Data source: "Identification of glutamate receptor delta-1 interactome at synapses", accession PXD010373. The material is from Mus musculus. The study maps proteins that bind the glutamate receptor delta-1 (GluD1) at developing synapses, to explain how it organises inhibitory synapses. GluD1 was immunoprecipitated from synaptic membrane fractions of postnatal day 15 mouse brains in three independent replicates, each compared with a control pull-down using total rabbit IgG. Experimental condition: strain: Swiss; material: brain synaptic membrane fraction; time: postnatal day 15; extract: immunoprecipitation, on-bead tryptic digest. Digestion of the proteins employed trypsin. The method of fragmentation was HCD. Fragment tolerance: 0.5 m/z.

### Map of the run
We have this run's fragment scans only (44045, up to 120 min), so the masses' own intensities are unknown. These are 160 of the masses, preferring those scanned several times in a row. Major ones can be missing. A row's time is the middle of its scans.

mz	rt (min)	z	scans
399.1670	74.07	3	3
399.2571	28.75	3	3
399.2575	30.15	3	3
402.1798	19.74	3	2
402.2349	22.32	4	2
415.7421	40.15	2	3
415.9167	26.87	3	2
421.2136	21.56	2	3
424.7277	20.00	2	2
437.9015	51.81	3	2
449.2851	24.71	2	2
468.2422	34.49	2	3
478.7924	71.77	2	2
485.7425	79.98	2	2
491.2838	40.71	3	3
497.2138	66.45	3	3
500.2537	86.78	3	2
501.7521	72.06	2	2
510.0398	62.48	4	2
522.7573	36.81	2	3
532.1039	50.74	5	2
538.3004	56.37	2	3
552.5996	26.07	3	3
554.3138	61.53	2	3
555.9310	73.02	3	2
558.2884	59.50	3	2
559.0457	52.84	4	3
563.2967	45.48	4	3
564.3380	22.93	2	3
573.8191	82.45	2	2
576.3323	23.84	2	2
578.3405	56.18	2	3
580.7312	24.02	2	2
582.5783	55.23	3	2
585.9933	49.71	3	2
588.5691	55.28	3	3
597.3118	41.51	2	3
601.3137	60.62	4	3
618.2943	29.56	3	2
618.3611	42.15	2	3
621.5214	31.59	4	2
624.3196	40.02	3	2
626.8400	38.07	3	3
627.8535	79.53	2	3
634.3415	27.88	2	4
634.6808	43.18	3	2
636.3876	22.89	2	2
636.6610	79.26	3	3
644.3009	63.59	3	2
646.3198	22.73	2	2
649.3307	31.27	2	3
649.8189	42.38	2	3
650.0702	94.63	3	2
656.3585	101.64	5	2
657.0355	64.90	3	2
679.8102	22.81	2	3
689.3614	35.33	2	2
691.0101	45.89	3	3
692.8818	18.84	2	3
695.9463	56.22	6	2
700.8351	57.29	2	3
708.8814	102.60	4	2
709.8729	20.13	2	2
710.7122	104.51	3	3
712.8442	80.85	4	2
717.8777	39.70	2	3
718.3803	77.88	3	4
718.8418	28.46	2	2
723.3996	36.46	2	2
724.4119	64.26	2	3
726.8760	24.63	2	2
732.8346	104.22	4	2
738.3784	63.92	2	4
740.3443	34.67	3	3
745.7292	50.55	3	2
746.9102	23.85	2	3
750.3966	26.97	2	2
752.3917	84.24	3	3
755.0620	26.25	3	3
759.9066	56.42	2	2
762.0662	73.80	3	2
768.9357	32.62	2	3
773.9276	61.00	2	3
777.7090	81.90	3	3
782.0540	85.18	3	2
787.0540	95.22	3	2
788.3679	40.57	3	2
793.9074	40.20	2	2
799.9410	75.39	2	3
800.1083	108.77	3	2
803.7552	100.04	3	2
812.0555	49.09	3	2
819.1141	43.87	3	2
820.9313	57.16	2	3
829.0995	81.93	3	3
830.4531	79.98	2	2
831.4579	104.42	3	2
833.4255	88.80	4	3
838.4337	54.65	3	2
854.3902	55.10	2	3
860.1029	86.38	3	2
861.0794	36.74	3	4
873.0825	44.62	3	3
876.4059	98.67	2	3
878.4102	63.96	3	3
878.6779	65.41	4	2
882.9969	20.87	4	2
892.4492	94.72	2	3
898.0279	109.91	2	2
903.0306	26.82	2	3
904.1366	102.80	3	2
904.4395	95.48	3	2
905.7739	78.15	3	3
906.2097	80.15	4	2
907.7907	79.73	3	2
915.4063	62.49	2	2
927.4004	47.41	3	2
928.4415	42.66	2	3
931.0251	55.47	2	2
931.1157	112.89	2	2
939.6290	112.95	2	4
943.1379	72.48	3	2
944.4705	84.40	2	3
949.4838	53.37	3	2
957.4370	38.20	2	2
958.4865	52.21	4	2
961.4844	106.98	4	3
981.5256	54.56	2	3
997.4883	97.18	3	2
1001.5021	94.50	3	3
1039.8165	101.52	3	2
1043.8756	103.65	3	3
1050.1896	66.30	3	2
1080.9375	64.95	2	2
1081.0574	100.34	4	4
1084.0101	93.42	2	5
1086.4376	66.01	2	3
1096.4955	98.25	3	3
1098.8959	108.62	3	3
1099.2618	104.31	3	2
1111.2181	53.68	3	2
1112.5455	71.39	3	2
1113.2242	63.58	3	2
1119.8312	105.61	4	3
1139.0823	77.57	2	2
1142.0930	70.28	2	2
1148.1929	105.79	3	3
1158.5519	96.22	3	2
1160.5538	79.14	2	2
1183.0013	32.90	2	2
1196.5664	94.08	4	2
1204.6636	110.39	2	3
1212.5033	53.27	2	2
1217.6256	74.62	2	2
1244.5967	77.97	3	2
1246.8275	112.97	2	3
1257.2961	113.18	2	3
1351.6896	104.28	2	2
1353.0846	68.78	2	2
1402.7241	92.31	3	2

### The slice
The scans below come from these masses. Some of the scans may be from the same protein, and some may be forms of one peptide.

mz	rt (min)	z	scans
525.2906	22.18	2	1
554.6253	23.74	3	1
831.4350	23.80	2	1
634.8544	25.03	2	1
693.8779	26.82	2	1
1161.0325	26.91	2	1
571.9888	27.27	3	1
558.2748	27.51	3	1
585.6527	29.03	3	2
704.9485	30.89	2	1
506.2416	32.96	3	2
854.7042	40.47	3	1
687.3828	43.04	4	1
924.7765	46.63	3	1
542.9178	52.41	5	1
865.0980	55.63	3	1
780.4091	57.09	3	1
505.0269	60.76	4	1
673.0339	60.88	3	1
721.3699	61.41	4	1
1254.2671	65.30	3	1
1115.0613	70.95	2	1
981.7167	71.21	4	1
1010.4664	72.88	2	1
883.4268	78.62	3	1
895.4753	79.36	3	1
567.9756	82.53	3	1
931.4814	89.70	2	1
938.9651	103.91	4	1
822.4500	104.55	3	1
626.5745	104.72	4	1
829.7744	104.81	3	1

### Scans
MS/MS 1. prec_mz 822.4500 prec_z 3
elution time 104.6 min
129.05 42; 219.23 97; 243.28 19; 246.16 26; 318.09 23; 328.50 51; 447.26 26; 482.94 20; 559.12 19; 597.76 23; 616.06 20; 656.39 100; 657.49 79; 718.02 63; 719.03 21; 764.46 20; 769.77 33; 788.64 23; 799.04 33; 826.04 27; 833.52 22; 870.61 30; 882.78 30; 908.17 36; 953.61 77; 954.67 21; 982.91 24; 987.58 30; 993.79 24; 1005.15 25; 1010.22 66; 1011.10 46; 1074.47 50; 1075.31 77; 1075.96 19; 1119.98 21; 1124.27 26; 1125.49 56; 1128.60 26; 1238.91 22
Annotated peaks:
y2 +AR: 246.16
y5 +PTD: 559.12
y6 +P: 656.39
y8 +LL: 882.78
y10 +KD: 1125.49
y11 +L: 1238.91
y13²⁺ +PV: 718.02
y17²⁺: 953.61
y18²⁺ +L: 1010.22
y19²⁺ +E: 1074.47
y20²⁺ +V: 1124.27
b2 +FA: 219.23
b3 +V: 318.09
b4 +E: 447.26
b10: 1128.60
b18-H2O²⁺: 993.79
Peptide matches:
#1 FAVELNELDPVLKDLLPPTDAR, 0.99
Source protein: Oxysterol-binding protein-related protein 6 (Osbpl6, Q8BXR9)

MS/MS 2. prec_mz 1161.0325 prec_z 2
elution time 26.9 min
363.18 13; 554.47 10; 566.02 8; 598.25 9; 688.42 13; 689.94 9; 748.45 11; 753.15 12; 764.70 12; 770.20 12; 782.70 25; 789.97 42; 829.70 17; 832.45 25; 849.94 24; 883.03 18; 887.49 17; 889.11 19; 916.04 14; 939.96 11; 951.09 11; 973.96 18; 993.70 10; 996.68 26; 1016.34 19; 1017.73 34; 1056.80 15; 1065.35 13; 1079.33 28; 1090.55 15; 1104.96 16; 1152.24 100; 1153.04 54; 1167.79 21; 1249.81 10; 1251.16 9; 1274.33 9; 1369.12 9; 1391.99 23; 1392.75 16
Annotated peaks: no assignments
Peptide matches: no reliable match

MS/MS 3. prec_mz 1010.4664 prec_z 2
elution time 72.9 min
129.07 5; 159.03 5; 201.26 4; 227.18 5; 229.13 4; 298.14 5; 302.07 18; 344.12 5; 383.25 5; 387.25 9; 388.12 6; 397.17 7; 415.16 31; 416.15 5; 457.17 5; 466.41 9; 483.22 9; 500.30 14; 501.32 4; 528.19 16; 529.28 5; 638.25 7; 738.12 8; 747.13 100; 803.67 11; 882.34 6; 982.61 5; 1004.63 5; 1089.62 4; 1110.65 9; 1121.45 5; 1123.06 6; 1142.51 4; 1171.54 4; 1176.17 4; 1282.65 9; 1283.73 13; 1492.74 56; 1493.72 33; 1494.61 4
Annotated peaks:
y4: 466.41
y6 +GD: 638.25
y9 +TQD: 982.61
y10 +Q: 1110.65
y12 +GD: 1282.65
y14 +PL: 1492.74
y14²⁺: 747.13
y15²⁺ +L: 803.67
b3 +ADD: 302.07
b4 +L: 415.16
b5 +L: 528.19
b4-H2O: 397.17
b11-H2O: 1121.45
a2: 159.03
a4: 387.25
a5: 500.30
a9: 882.34
b7 or y14-H2O²⁺: 738.12
b4 13C: 416.15
b5 13C: 529.28
y14 13C: 1493.72
Peptide matches:
#1 ADDLLPLGDQTQDGDFGSR, 0.90
Source protein: U4/U6.U5 tri-snRNP-associated protein 1 (Sart1, Q9Z315)

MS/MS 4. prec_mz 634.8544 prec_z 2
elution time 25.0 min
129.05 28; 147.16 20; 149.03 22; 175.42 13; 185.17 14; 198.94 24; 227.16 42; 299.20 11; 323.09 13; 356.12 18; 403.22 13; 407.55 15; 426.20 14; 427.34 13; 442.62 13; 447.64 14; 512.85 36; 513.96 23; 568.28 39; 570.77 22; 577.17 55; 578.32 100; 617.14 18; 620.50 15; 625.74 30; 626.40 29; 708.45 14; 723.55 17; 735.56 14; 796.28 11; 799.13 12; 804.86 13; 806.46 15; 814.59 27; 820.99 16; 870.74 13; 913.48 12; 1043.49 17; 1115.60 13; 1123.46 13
Annotated peaks:
y1 +K: 147.16
y5: 578.32
y7 +HV: 814.59
y8 +V: 913.48
b2 +IL: 227.16
b3 +E: 356.12
b7: 806.46
y1-H2O: 129.05
y9-H2O²⁺: 512.85
prec-H2O²⁺: 625.74
Peptide matches:
#1 ILEVHVDKGMK, 0.99
Source protein: DnaJ homolog subfamily A member 2 (Dnaja2, Q9QYJ0)

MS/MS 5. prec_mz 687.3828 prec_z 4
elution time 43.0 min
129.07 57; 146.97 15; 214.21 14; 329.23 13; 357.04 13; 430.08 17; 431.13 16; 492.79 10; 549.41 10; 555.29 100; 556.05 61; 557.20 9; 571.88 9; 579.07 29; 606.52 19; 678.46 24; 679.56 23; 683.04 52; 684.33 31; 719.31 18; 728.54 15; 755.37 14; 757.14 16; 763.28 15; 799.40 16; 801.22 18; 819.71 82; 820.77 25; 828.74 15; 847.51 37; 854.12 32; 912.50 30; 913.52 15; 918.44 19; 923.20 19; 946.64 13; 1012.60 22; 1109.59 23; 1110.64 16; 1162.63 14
Annotated peaks:
y1 +K: 146.97
y8²⁺: 430.08
y10 +PG: 1012.60
y11 +P: 1109.59
y11²⁺: 555.29
y17²⁺: 854.12
y18²⁺ +K: 918.44
b6: 728.54
b7 +A: 799.40
b8 +I: 912.50
b10²⁺ +KG: 549.41
b14²⁺: 755.37
b15²⁺ +K: 819.71
b16³⁺ +P: 579.07
b22³⁺: 763.28
y3-H2O: 329.23
a1 or y1-H2O: 129.07
prec-H2O⁴⁺: 683.04
b8 13C: 913.52
y11 13C: 1110.64
Peptide matches:
#1 RIEAEEAIKGLNGQKPPGATEPITVK, 0.99
Source protein: ELAV-like protein 2 (Elavl2, Q60899)

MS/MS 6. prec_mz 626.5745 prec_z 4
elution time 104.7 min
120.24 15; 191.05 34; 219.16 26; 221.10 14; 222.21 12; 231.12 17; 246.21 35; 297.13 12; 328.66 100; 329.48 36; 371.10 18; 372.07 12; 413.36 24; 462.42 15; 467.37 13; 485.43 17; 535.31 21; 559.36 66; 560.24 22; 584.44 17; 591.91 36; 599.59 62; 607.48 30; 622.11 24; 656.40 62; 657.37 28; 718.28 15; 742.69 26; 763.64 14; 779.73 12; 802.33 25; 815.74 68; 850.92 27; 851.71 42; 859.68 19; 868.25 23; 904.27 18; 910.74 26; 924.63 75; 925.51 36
Annotated peaks:
y2 +AR: 246.21
y4 +TD: 462.42
y5 +P: 559.36
y6 +P: 656.40
y13²⁺: 718.28
y15²⁺ +LD(+37.95): 850.92
b2 +FA: 219.16
b9²⁺: 535.31
b15²⁺: 868.25
b16²⁺ +L: 924.63
a2: 191.05
prec-H2O⁴⁺: 622.11
y5 13C: 560.24
Peptide matches:
#1 FAVELNELDPVLKDLLPPTDAR plus a calcium ion in place of two protons (+37.947 Da), site not determined, 0.40
#2 something else, 0.60
Source protein: Oxysterol-binding protein-related protein 6 (Osbpl6, Q8BXR9), if the peptide is right

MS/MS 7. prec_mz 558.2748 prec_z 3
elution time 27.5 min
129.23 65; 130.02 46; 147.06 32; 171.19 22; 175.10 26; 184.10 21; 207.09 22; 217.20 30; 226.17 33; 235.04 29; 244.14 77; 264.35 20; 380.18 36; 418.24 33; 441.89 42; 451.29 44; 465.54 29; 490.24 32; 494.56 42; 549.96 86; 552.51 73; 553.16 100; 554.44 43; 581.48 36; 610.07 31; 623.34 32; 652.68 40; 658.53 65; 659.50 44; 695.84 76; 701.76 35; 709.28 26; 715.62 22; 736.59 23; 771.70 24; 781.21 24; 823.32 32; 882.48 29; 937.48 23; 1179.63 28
Annotated peaks:
y1 +K: 147.06
y2 +P: 244.14
y5 +EHI: 623.34
y6 +L: 736.59
b3 +RYM: 451.29
b5 +EE: 709.28
b6 +N: 823.32
b7 +N: 937.48
b9 +LE: 1179.63
b10²⁺ +H: 658.53
b11²⁺ +I: 715.62
b3-H2O²⁺: 217.20
a1 or y1-H2O: 129.23
y2-H2O or b3²⁺: 226.17
prec-H2O³⁺: 552.51
Peptide matches:
#1 RYMEENNLEHIPK, 0.99
Source protein: Oxysterol-binding protein-related protein 6 (Osbpl6, Q8BXR9)

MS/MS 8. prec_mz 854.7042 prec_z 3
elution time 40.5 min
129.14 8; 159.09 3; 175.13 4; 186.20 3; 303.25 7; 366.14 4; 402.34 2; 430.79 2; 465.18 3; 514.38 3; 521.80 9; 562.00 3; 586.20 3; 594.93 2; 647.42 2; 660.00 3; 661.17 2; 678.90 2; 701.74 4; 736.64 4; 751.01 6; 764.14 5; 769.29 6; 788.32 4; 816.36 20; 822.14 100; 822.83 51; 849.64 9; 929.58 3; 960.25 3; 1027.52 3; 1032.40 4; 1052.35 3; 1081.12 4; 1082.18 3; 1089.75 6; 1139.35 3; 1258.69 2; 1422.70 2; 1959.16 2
Annotated peaks:
y1 +R: 175.13
y2 +K: 303.25
y6²⁺: 366.14
y7²⁺ +E: 430.79
y8 +S(+79.97): 1027.52
y8²⁺: 514.38
y11²⁺ +SEL: 678.90
y13²⁺ +SG: 751.01
y19²⁺: 1081.12
b4: 402.34
b13²⁺: 647.42
b14 +E: 1422.70
y8-H3PO4: 929.58
y8-H3PO4²⁺: 465.18
y9-H3PO4²⁺: 521.80
y10-H3PO4²⁺: 586.20
y11-H3PO4: 1258.69
y13-H3PO4²⁺: 701.74
y20-H3PO4²⁺: 1089.75
b12-H2O²⁺: 594.93
b22-H3PO4³⁺: 764.14
prec-H3PO4³⁺: 822.14
Peptide matches:
#1 TGKDSGNWDTSGSELS(+79.97)EGELEKR, 0.98
Source protein: Pre-mRNA-processing factor 40 homolog A (Prpf40a, Q9R1C7)

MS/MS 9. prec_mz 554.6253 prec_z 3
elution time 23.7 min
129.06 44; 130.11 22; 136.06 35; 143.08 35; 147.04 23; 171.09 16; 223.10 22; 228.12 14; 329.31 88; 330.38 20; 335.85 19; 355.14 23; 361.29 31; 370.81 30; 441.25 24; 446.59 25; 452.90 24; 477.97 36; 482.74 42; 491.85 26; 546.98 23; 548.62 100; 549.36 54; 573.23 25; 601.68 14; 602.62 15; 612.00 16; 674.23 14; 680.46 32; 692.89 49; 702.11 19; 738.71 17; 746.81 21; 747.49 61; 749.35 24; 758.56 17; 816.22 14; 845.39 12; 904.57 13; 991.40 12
Annotated peaks:
y1 +K: 147.04
y6: 680.46
y8 +SH: 904.57
y8²⁺: 452.90
y9 +S: 991.40
y10²⁺ +T: 546.98
y13³⁺ +SAA: 441.25
b3²⁺ +RSP: 171.09
b9: 845.39
b10²⁺ +H: 491.85
b11²⁺ +Y: 573.23
b14²⁺ +LGS: 702.11
b8-H2O²⁺: 370.81
b10-H2O²⁺: 482.74
b14-H2O²⁺: 692.89
b15-H2O²⁺: 749.35
a1 or y1-H2O: 129.06
b15²⁺ or b8: 758.56
prec-H2O³⁺: 548.62
immonium Y: 136.06
Peptide matches:
#1 RSPSAATSSHYLGSLK, 0.99
Source protein: Microtubule-associated protein 9 (Map9, Q3TRR0)

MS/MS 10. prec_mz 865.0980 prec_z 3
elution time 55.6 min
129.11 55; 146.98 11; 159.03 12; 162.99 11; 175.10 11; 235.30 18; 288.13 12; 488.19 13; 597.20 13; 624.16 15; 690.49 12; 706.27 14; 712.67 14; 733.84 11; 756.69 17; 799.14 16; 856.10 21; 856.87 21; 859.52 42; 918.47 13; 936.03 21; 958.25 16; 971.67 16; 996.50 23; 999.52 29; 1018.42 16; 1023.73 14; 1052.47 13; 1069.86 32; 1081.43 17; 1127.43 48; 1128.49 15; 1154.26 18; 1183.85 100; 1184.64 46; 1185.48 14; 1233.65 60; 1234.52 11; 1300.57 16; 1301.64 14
Annotated peaks:
y1 +R: 175.10
y2 +L: 288.13
y17²⁺: 1069.86
y18²⁺ +D: 1127.43
y19²⁺ +I: 1183.85
b12²⁺: 706.27
prec-H2O³⁺: 859.52
immonium W: 159.03
Peptide matches:
#1 KVIDANQREAWVSNDTYWELR, 0.90
Source protein: Oxysterol-binding protein-related protein 6 (Osbpl6, Q8BXR9)

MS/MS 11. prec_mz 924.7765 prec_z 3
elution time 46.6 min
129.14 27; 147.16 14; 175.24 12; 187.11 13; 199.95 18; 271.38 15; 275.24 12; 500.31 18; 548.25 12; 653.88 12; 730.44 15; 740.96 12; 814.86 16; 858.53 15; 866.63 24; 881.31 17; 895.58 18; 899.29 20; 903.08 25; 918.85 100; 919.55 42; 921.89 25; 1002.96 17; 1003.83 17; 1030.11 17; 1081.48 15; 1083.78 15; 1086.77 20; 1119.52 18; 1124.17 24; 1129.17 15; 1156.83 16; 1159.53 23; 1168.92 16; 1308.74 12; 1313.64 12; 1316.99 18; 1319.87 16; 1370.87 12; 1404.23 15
Annotated peaks:
y1 +K: 147.16
y2 +Q: 275.24
y4 +PQ: 500.31
y7 +KET: 858.53
y13: 1370.87
y20²⁺: 1083.78
y24²⁺: 1308.74
b20²⁺: 1086.77
a1 or y1-H2O: 129.14
y6 or b13²⁺: 730.44
y12 or b24²⁺: 1313.64
prec-H2O³⁺: 918.85
Peptide matches:
#1 RTGYESGDYEMLGEGLGVKETPQQK, 0.99
Source protein: Dynactin subunit 2 (Dctn2, Q99KJ8)

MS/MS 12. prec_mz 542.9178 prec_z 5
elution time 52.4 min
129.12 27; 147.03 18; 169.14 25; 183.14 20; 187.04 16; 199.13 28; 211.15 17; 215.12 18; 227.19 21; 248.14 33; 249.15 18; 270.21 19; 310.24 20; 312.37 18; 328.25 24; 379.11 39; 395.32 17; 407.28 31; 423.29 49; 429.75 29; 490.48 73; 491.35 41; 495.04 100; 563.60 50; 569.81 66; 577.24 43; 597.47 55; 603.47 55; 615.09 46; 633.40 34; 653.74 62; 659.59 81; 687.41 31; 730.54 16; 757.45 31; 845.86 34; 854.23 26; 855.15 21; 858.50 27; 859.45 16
Annotated peaks: no assignments
Peptide matches: unidentified

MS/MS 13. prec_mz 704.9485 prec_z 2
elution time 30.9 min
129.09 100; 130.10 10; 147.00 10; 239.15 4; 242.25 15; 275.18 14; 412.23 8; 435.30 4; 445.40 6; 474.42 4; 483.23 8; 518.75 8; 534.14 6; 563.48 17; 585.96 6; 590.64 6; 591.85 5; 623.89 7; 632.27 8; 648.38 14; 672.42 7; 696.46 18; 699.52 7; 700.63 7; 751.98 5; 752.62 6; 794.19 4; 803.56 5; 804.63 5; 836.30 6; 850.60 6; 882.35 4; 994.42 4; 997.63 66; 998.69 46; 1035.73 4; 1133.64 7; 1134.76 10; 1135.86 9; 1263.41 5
Annotated peaks:
y1 +K: 147.00
y2 +K: 275.18
y4 +AV: 445.40
y9: 997.63
y10²⁺ +K: 563.48
y12²⁺ +GL: 648.38
b4: 412.23
b8: 850.60
b10 +NA: 1035.73
b11 +V: 1134.76
y1-H2O: 129.09
y9 13C: 998.69
b11 13C: 1135.86
Peptide matches:
#1 LGLKPLEVNAVKK, 0.99
Source protein: U4/U6.U5 tri-snRNP-associated protein 1 (Sart1, Q9Z315)

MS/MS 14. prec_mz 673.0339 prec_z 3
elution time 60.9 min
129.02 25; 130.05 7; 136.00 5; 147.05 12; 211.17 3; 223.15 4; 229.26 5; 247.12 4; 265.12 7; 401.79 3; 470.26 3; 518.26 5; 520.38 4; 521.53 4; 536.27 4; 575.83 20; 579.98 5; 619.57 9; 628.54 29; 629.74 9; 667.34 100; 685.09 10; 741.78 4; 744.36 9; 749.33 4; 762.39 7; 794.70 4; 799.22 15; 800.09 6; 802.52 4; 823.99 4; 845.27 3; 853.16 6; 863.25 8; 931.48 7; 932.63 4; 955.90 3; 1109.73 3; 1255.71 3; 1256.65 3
Annotated peaks:
y1 +K: 147.05
y7: 802.52
y7²⁺: 401.79
y8 +E: 931.48
y10²⁺ +NI: 579.98
y11 +P: 1255.71
y11²⁺: 628.54
y12²⁺ +I: 685.09
y14²⁺ +DI: 799.22
y15²⁺ +K: 863.25
y15³⁺: 575.83
b3²⁺ +EYK: 211.17
b4 +D: 536.27
b6 +II: 762.39
y1-H2O: 129.02
y2-NH3: 229.26
y11-H2O²⁺: 619.57
b4-H2O: 518.26
b6-H2O: 744.36
a2: 265.12
prec-H2O³⁺: 667.34
immonium Y: 136.00
y8 13C: 932.63
y11 13C: 1256.65
Peptide matches:
#1 EYKDIIPNIEKVDDVVK, 0.99
Source protein: Small ribosomal subunit protein uS15m (Mrps15, Q9DC71)

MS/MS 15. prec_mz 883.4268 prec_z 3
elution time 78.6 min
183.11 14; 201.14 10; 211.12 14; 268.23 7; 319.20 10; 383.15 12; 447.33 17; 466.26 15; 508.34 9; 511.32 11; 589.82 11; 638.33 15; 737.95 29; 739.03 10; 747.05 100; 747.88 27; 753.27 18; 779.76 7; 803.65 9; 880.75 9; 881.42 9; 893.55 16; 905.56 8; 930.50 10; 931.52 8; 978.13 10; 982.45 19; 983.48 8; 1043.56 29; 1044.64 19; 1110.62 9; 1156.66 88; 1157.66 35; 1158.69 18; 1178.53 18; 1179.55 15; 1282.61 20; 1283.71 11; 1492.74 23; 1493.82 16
Compared with scan 3, this peptide measures about 628.34 Da heavier. Shared peaks include that scan's y4, y6, y9, y10, y12, y14, y14²⁺ and y15²⁺. Moved by the same mass: scan 3's b3 to 930.50 (b8 here), b4 to 1043.56 (b9 here), b5 to 1156.66 (b10 here).
Annotated peaks:
y3 +GSR: 319.20
y4 +F: 466.26
y6 +GD: 638.33
y7 +D: 753.27
y8 +Q: 881.42
y9 +T: 982.45
y10 +Q: 1110.62
y12 +GD: 1282.61
y14 +PL: 1492.74
y14²⁺: 747.05
y15²⁺ +L: 803.65
b8: 930.50
b9 +L: 1043.56
b10 +L: 1156.66
y14-H2O²⁺: 737.95
b2-H2O: 211.12
a2: 201.14
y9 13C: 983.48
b9 13C: 1044.64
b10 13C: 1157.66
y12 13C: 1283.71
y14 13C: 1493.82
Peptide matches:
#1 EVIMRADDLLPLGDQTQDGDFGSR, 0.90
Source protein: U4/U6.U5 tri-snRNP-associated protein 1 (Sart1, Q9Z315)

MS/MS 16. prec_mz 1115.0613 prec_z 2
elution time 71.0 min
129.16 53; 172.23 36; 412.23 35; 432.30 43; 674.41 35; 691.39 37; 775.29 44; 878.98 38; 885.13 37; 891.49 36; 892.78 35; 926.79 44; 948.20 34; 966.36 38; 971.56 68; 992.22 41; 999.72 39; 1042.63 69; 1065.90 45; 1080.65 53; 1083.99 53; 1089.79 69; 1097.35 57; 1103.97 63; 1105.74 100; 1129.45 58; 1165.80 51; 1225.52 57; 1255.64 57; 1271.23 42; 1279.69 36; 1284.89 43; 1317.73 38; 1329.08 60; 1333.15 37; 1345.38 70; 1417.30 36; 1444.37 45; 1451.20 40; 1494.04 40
Annotated peaks:
y3 +KER: 432.30
y7: 891.49
a2: 129.16
prec-H2O²⁺: 1105.74
Peptide matches:
#1 GVLQDGEDVLVNVNMVDKER, 0.60
#2 something else, 0.40
Source protein: U4/U6.U5 tri-snRNP-associated protein 1 (Sart1, Q9Z315), if the peptide is right

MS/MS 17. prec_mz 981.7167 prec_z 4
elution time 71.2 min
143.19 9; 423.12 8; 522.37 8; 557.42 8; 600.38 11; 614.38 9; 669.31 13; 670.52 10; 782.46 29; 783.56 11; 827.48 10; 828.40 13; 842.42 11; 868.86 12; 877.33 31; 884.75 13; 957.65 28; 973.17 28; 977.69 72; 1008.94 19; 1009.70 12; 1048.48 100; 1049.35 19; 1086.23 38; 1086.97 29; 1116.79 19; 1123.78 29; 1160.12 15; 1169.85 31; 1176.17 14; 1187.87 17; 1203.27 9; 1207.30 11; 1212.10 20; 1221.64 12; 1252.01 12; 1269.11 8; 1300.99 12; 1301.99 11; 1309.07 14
Annotated peaks:
y5: 557.42
y6 +G: 614.38
y8 +ID: 842.42
y15²⁺: 877.33
y17²⁺ +VY: 1008.94
y20²⁺ +DDK: 1187.87
y21²⁺ +E: 1252.01
y22²⁺ +P: 1300.99
y25³⁺ +SDN: 973.17
y27³⁺ +PE: 1048.48
y29³⁺ +LI: 1123.78
b6: 669.31
b7 +I: 782.46
b19²⁺: 1086.23
b31³⁺: 1212.10
b7 13C: 783.56
Peptide matches:
#1 FISAHLIPESDNPEDDKVYFFFRENAIDGEHSGK, 0.90
Source protein: Semaphorin-3A (Sema3a, O08665)

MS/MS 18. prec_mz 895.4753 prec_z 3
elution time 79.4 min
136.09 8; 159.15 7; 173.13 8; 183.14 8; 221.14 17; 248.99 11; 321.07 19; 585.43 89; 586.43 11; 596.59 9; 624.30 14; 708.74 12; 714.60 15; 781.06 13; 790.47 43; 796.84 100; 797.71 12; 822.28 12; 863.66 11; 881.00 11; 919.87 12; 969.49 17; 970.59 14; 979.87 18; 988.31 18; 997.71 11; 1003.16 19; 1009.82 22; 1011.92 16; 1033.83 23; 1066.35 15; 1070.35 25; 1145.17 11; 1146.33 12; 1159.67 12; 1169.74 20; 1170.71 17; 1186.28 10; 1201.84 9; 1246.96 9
Annotated peaks: no assignments
Peptide matches: no confident match

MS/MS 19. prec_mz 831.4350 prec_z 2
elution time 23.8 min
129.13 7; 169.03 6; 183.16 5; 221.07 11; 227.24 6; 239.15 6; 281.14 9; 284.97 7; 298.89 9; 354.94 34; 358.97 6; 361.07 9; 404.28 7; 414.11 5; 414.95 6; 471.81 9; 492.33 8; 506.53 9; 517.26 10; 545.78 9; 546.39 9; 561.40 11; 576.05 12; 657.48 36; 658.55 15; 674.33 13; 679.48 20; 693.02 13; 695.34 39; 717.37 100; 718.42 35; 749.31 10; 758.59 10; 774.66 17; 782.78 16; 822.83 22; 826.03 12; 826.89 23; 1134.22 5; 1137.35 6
Annotated peaks:
y4: 404.28
y5 +L: 517.26
b2-NH3: 227.24
b15²⁺ or b8: 758.59
Peptide matches:
#1 RSPSAATSSHYLGSLK, 0.90
Source protein: Microtubule-associated protein 9 (Map9, Q3TRR0)

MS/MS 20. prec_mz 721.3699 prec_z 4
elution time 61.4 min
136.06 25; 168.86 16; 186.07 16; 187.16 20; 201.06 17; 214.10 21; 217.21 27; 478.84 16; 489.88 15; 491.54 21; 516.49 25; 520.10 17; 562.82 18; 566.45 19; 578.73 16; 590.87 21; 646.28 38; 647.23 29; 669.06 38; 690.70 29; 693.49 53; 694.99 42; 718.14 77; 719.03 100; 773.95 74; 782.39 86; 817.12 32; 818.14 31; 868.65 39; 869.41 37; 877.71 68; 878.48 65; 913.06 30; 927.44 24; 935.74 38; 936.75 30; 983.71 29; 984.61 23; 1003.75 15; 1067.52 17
Annotated peaks:
y9: 1067.52
y10²⁺ +I: 590.87
y13²⁺ +GVV: 718.14
y14²⁺ +Q: 782.39
y18³⁺: 669.06
b2 +VN: 214.10
a2: 186.07
immonium Y: 136.06
Peptide matches:
#1 VNYWNSNVNEVQGVVIDQEGKVVHR, 0.80
#2 something else, 0.20
Source protein: Oxysterol-binding protein-related protein 6 (Osbpl6, Q8BXR9), if the peptide is right

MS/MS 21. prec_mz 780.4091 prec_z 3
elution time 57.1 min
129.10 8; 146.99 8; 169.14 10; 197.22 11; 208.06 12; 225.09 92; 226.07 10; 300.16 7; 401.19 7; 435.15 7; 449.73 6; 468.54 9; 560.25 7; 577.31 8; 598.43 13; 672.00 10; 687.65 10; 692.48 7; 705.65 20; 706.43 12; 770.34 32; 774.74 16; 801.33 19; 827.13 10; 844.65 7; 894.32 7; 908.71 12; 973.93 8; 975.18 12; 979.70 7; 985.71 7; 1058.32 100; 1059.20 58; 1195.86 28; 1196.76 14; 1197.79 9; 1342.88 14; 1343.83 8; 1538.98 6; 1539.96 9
Annotated peaks:
y1 +K: 146.99
y8: 985.71
y10 +PI: 1195.86
y10²⁺: 598.43
y11 +F: 1342.88
y11²⁺: 672.00
y13 +PV: 1538.98
y13²⁺: 770.34
y14²⁺ +N: 827.13
y15²⁺ +Y: 908.71
y16²⁺ +M: 973.93
y18²⁺ +PA: 1058.32
b2 +SH: 225.09
b7: 801.33
b7²⁺: 401.19
b8²⁺ +P: 449.73
b17²⁺: 975.18
y1-H2O: 129.10
b9-H2O: 979.70
a2 or b4²⁺: 197.22
prec-H2O³⁺: 774.74
y10 13C: 1196.76
y11 13C: 1343.83
Peptide matches:
#1 SHPAMYNPVFPINNRPIMIK, 0.99
Source protein: Semaphorin-3A (Sema3a, O08665)

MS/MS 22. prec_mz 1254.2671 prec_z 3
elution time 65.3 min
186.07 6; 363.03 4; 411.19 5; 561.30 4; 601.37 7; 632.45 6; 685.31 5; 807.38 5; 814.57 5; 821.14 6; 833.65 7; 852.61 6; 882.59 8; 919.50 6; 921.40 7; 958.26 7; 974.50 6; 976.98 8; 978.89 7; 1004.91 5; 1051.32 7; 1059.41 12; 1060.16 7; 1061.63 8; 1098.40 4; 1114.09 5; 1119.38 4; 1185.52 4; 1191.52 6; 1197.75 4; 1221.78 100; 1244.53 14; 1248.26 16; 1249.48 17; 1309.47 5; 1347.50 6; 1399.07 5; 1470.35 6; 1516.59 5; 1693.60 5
Annotated peaks: no assignments
Peptide matches: not identified

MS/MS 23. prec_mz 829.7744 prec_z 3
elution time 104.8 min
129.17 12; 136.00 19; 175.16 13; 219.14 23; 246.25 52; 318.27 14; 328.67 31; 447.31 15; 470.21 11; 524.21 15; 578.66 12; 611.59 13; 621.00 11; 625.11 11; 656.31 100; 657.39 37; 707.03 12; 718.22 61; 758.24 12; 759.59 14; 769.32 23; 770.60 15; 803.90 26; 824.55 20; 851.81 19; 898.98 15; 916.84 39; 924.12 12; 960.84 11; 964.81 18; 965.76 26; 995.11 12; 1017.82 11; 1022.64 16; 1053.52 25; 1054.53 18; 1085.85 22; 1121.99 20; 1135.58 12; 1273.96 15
Against scan 1, the neutral mass is about 21.97 Da heavier. Shared peaks include scan 1's b2, b3, b4, y2, y6 and y13²⁺. Moved by the same mass, divided by the ion's charge: that scan's y17²⁺ to 964.81, y19²⁺ to 1085.85, y20²⁺ to 1135.58.
Annotated peaks:
y1 +R: 175.16
y2 +A: 246.25
y6: 656.31
y6²⁺: 328.67
y13²⁺: 718.22
y17²⁺: 964.81
y19²⁺ +EL: 1085.85
y20²⁺ +V: 1135.58
b2 +FA: 219.14
b3 +V: 318.27
b4 +E: 447.31
b9: 1053.52
b14²⁺: 803.90
b16²⁺ +LL: 916.84
b20²⁺: 1121.99
y6 13C: 657.39
b9 13C: 1054.53
Peptide matches:
#1 FAVELNELDPVLKDLLPPTDAR plus a sodium ion in place of a proton (+21.982 Da), site not determined, 0.90
Source protein: Oxysterol-binding protein-related protein 6 (Osbpl6, Q8BXR9)

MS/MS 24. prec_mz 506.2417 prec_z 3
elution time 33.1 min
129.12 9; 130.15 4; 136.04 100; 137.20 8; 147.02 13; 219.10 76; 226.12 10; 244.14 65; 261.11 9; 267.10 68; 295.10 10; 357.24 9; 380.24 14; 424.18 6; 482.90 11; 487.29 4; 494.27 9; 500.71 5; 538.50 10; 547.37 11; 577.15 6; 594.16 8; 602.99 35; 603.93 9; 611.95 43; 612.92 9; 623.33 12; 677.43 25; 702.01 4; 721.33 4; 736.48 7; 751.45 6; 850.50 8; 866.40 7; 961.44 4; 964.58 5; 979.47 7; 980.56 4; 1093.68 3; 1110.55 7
Compared with scan 7, the neutral mass is about 156.10 Da lighter. Recurring here: that scan's y1, y2, y5 and y6. Moved by the same mass: that scan's b3 to 295.10 (b2 here).
Annotated peaks:
y1 +K: 147.02
y2 +P: 244.14
y3 +I: 357.24
y4 +H: 494.27
y5 +E: 623.33
y6 +L: 736.48
y7 +N: 850.50
y8 +N: 964.58
y8²⁺: 482.90
y9 +E: 1093.68
y9²⁺: 547.37
y10²⁺ +E: 611.95
y11²⁺ +M: 677.43
b2 +YM: 295.10
b3 +E: 424.18
y1-H2O: 129.12
y2-H2O: 226.12
y9-H2O²⁺: 538.50
y10-H2O²⁺: 602.99
a2: 267.10
immonium Y: 136.04
Peptide matches:
#1 YMEENNLEHIPK, 0.99
Source protein: Oxysterol-binding protein-related protein 6 (Osbpl6, Q8BXR9)

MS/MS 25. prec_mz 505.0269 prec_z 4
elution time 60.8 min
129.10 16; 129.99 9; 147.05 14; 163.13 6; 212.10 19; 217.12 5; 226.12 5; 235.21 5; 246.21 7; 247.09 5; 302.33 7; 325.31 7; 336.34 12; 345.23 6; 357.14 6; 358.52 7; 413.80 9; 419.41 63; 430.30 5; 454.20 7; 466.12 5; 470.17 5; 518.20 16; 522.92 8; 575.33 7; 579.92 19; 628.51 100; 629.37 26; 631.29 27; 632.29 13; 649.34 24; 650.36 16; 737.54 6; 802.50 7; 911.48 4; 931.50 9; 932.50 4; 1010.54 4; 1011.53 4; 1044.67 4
Same neutral mass as scan 14, in a different charge state and at about the same time. The peaks in common include scan 14's y1, y7, y8, y10²⁺ and y11²⁺.
Annotated peaks:
y1 +K: 147.05
y2 +V: 246.21
y3 +V: 345.23
y5 +DD: 575.33
y7 +KV: 802.50
y8 +E: 931.50
y9 +I: 1044.67
y9²⁺: 522.92
y10²⁺ +N: 579.92
y11²⁺ +P: 628.51
y11³⁺: 419.41
b5: 649.34
b5²⁺: 325.31
b7²⁺ +IP: 430.30
y1-H2O: 129.10
b4-H2O: 518.20
b5-H2O: 631.29
y8 13C: 932.50
Peptide matches:
#1 EYKDIIPNIEKVDDVVK, 0.99
Source protein: Small ribosomal subunit protein uS15m (Mrps15, Q9DC71)

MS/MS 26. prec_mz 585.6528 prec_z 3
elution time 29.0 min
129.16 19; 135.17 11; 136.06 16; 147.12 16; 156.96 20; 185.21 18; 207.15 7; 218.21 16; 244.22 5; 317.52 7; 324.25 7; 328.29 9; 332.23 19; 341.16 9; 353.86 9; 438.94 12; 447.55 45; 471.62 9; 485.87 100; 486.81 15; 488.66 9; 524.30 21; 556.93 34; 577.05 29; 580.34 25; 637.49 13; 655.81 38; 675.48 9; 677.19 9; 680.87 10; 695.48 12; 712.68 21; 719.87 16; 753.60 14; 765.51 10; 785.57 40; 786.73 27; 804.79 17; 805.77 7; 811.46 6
Annotated peaks:
y1 +K: 147.12
y2 +A: 218.21
y3 +V: 317.52
y9²⁺: 485.87
y9³⁺: 324.25
y13²⁺: 712.68
y15³⁺ +PF: 556.93
b2 +SP: 185.21
b3 +F: 332.23
b7: 785.57
b13²⁺: 719.87
y1-H2O: 129.16
y12²⁺ or b12²⁺: 655.81
Peptide matches:
#1 SPFLKPDERAPAEVAK, 0.90
Source protein: Splicing factor, arginine/serine-rich 19 (Scaf1, Q5U4C3)

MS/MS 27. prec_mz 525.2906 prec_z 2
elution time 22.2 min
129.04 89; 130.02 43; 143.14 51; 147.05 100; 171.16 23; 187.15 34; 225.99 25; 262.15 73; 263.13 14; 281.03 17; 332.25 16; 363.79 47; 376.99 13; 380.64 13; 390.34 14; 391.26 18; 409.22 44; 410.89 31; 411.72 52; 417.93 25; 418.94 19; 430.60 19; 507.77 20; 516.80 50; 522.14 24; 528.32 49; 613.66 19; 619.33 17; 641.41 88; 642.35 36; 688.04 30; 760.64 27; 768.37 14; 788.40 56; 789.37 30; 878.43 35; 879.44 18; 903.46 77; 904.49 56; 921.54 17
Annotated peaks:
y1 +K: 147.05
y2 +D: 262.15
y3 +F: 409.22
y4 +L: 522.14
b5: 528.32
b6 +L: 641.41
b7 +F: 788.40
b8 +D: 903.46
y1-H2O: 129.04
y3-H2O: 391.26
b2-H2O: 225.99
b6 13C: 642.35
b8 13C: 904.49
Peptide matches:
#1 SRGQVLFDK, 0.85
#2 something else, 0.15
Source protein: Band 4.1-like protein 3 (Epb41l3, Q9WV92)

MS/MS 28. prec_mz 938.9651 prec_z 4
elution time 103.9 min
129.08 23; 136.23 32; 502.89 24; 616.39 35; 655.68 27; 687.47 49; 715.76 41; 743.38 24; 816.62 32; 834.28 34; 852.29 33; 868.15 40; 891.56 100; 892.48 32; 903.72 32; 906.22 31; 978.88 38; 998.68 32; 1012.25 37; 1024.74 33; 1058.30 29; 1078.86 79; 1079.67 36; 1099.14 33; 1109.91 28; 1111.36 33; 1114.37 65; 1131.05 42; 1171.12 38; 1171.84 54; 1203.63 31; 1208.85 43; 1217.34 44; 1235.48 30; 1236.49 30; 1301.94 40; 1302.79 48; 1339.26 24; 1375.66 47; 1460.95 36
Annotated peaks:
y5: 616.39
y6 +A: 687.47
y8 +GF: 891.56
y9²⁺ +I: 502.89
y18²⁺: 1078.86
y19²⁺ +A: 1114.37
y19³⁺: 743.38
b10: 1171.84
b19²⁺: 1111.36
b22²⁺ +HED: 1301.94
b22³⁺: 868.15
y21²⁺ or b21-H2O²⁺: 1235.48
immonium Y: 136.23
y8 13C: 892.48
Peptide matches:
#1 TKEQVMLLIDIELAYMNTNHEDFIGFANAQQR, 0.90
Source protein: Dynamin-1 (Dnm1, P39053)

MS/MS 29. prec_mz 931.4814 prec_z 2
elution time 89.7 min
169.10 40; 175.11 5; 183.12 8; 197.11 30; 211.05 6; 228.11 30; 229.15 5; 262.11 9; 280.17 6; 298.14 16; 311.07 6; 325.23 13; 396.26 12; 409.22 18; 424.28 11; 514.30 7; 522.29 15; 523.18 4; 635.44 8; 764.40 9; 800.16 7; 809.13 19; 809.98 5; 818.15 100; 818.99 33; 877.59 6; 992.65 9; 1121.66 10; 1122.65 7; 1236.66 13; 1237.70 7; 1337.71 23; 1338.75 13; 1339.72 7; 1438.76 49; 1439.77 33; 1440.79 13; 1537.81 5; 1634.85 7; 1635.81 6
Annotated peaks:
y1 +R: 175.11
y2 +S: 262.11
y3 +F: 409.22
y4 +I: 522.29
y5 +I: 635.44
y6 +E: 764.40
y7 +L: 877.59
y8 +D: 992.65
y9 +E: 1121.66
y10 +D: 1236.66
y11 +T: 1337.71
y12 +T: 1438.76
y13 +V: 1537.81
y14 +P: 1634.85
y14²⁺: 818.15
b2 +LN: 228.11
b3 +P: 325.23
b4 +V: 424.28
y14-H2O²⁺: 809.13
b2-NH3: 211.05
a4: 396.26
y4 13C: 523.18
y9 13C: 1122.65
y10 13C: 1237.70
y11 13C: 1338.75
y12 13C: 1439.77
y14 13C: 1635.81
Peptide matches:
#1 LNPVTTDEDLEIIFSR, 0.99
Source protein: Peptidyl-prolyl cis-trans isomerase-like 4 (Ppil4, Q9CXG3)

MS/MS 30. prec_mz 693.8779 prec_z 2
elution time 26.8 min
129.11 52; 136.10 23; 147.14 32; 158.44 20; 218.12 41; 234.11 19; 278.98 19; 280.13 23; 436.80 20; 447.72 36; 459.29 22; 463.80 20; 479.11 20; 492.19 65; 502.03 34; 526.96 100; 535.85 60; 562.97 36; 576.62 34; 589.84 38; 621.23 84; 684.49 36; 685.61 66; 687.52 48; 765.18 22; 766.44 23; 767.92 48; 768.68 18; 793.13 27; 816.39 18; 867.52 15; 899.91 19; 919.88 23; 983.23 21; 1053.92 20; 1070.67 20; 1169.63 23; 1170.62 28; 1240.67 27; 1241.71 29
Annotated peaks:
y1 +K: 147.14
y2 +A: 218.12
y7: 766.44
b5: 621.23
b8²⁺ +FSQ: 492.19
b9 +S: 1070.67
b9²⁺: 535.85
b10 +V: 1169.63
b11 +A: 1240.67
a1: 129.11
prec-H2O²⁺: 684.49
Peptide matches:
#1 RIHVDFSQSVAK, 0.99
Source protein: Peptidyl-prolyl cis-trans isomerase-like 4 (Ppil4, Q9CXG3)

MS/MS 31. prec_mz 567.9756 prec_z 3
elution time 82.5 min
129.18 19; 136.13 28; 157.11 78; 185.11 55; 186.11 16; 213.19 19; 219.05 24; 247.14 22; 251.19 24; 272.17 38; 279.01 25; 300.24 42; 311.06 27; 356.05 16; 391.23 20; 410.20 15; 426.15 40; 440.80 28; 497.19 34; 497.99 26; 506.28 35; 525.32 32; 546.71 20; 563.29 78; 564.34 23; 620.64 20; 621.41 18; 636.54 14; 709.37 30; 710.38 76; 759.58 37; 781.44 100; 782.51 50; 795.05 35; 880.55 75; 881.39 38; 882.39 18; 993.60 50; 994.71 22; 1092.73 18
Annotated peaks:
y2 +PR: 272.17
y4 +PH: 506.28
y5 +G: 563.29
y6 +F: 710.38
y6²⁺: 356.05
y7 +A: 781.44
y8 +V: 880.55
y8²⁺: 440.80
y9 +L: 993.60
y10 +V: 1092.73
y10²⁺: 546.71
y11²⁺ +F: 620.64
y13²⁺ +DY: 759.58
y14²⁺ +A: 795.05
b2 +LA: 185.11
b3 +D: 300.24
b6 +YFV: 709.37
a2 or y1-H2O: 157.11
y7²⁺ or y3-H2O: 391.23
y9²⁺ or b9²⁺: 497.19
immonium Y: 136.13
y5 13C: 564.34
y7 13C: 782.51
y8 13C: 881.39
y9 13C: 994.71
Peptide matches:
#1 LADYFVLVAFGPHPR, 0.99
Source protein: Myotubularin-related protein 5 (Sbf1, Q6ZPE2)

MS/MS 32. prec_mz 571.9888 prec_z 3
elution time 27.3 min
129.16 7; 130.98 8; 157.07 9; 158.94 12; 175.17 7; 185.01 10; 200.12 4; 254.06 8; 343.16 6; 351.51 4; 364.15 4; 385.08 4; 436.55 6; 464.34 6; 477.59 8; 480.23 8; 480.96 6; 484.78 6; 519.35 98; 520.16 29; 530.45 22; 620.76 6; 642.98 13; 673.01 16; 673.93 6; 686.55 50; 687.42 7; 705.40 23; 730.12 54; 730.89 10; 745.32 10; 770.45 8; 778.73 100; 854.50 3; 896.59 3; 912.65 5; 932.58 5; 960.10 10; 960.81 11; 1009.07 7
Annotated peaks:
y1 +R: 175.17
y8²⁺: 480.23
y11²⁺ +LLV: 642.98
y12²⁺ +S: 686.55
y13²⁺ +S: 730.12
y14²⁺ +P: 778.73
y14³⁺: 519.35
b2 +GT: 158.94
b4 +PS: 343.16
b15²⁺: 770.45
y1-H2O: 157.07
y7-H2O: 854.50
a2: 130.98
Peptide matches:
#1 GTPSSLLVSAVPHHRR, 0.99
Source protein: Myotubularin-related protein 5 (Sbf1, Q6ZPE2)

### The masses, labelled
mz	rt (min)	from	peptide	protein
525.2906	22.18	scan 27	SRGQVLFDK	Epb41l3
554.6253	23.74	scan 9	RSPSAATSSHYLGSLK	Map9
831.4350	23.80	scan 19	RSPSAATSSHYLGSLK	Map9
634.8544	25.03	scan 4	ILEVHVDKGMK	Dnaja2
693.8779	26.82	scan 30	RIHVDFSQSVAK	Ppil4
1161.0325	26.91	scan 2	unlabelled	-
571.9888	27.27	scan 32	GTPSSLLVSAVPHHRR	Sbf1
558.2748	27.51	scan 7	RYMEENNLEHIPK	Osbpl6
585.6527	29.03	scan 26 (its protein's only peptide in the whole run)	SPFLKPDERAPAEVAK	Scaf1 (rests on one peptide)
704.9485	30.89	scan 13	LGLKPLEVNAVKK	Sart1
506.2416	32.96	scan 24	YMEENNLEHIPK	Osbpl6
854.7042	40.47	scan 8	TGKDSGNWDTSGSELS(+79.97)EGELEKR	Prpf40a
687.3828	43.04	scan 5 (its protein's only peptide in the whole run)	RIEAEEAIKGLNGQKPPGATEPITVK	Elavl2 (rests on one peptide)
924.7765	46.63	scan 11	RTGYESGDYEMLGEGLGVKETPQQK	Dctn2
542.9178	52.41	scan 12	unlabelled	-
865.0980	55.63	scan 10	KVIDANQREAWVSNDTYWELR	Osbpl6
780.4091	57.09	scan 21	SHPAMYNPVFPINNRPIMIK	Sema3a
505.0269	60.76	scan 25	EYKDIIPNIEKVDDVVK	Mrps15
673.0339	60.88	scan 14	EYKDIIPNIEKVDDVVK	Mrps15
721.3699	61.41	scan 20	VNYWNSNVNEVQGVVIDQEGKVVHR (uncertain)	Osbpl6, if the peptide is right
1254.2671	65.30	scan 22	unlabelled	-
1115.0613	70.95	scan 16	GVLQDGEDVLVNVNMVDKER (uncertain)	Sart1, if the peptide is right
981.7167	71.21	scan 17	FISAHLIPESDNPEDDKVYFFFRENAIDGEHSGK	Sema3a
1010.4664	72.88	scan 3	ADDLLPLGDQTQDGDFGSR	Sart1
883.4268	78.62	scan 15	EVIMRADDLLPLGDQTQDGDFGSR	Sart1
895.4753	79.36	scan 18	unlabelled	-
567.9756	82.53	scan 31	LADYFVLVAFGPHPR	Sbf1
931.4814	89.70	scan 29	LNPVTTDEDLEIIFSR	Ppil4
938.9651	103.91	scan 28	TKEQVMLLIDIELAYMNTNHEDFIGFANAQQR	Dnm1
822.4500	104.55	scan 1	FAVELNELDPVLKDLLPPTDAR	Osbpl6
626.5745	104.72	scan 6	FAVELNELDPVLKDLLPPTDAR plus a calcium ion in place of two protons (+37.947 Da), site not determined (only a guess)	Osbpl6, if the peptide is right
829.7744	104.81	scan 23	FAVELNELDPVLKDLLPPTDAR + a sodium ion in place of a proton (+21.982 Da) (site open)	Osbpl6

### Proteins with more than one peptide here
- Scans 1, 7, 10, 23 and 24: 4 peptides of Oxysterol-binding protein-related protein 6 (Osbpl6, Q8BXR9). These scans cover residues 856-877, 909-921 and 925-945 of its 959 residues. Scans 6 and 20 may belong here too.
- Scans 3, 13 and 15: 3 peptides of U4/U6.U5 tri-snRNP-associated protein 1 (Sart1, Q9Z315). These scans cover residues 130-142 and 415-438 of its 806 residues. Scan 16 may belong here too.
- Scans 17 and 21: 2 peptides of Semaphorin-3A (Sema3a, O08665). These scans cover residues 226-259 and 405-424 of its 772 residues.
- Scans 29 and 30: 2 peptides of Peptidyl-prolyl cis-trans isomerase-like 4 (Ppil4, Q9CXG3). These scans cover residues 247-262 and 310-321 of its 492 residues.
- Scans 31 and 32: 2 peptides of Myotubularin-related protein 5 (Sbf1, Q6ZPE2). These scans cover residues 4-18 and 1692-1707 of its 1867 residues.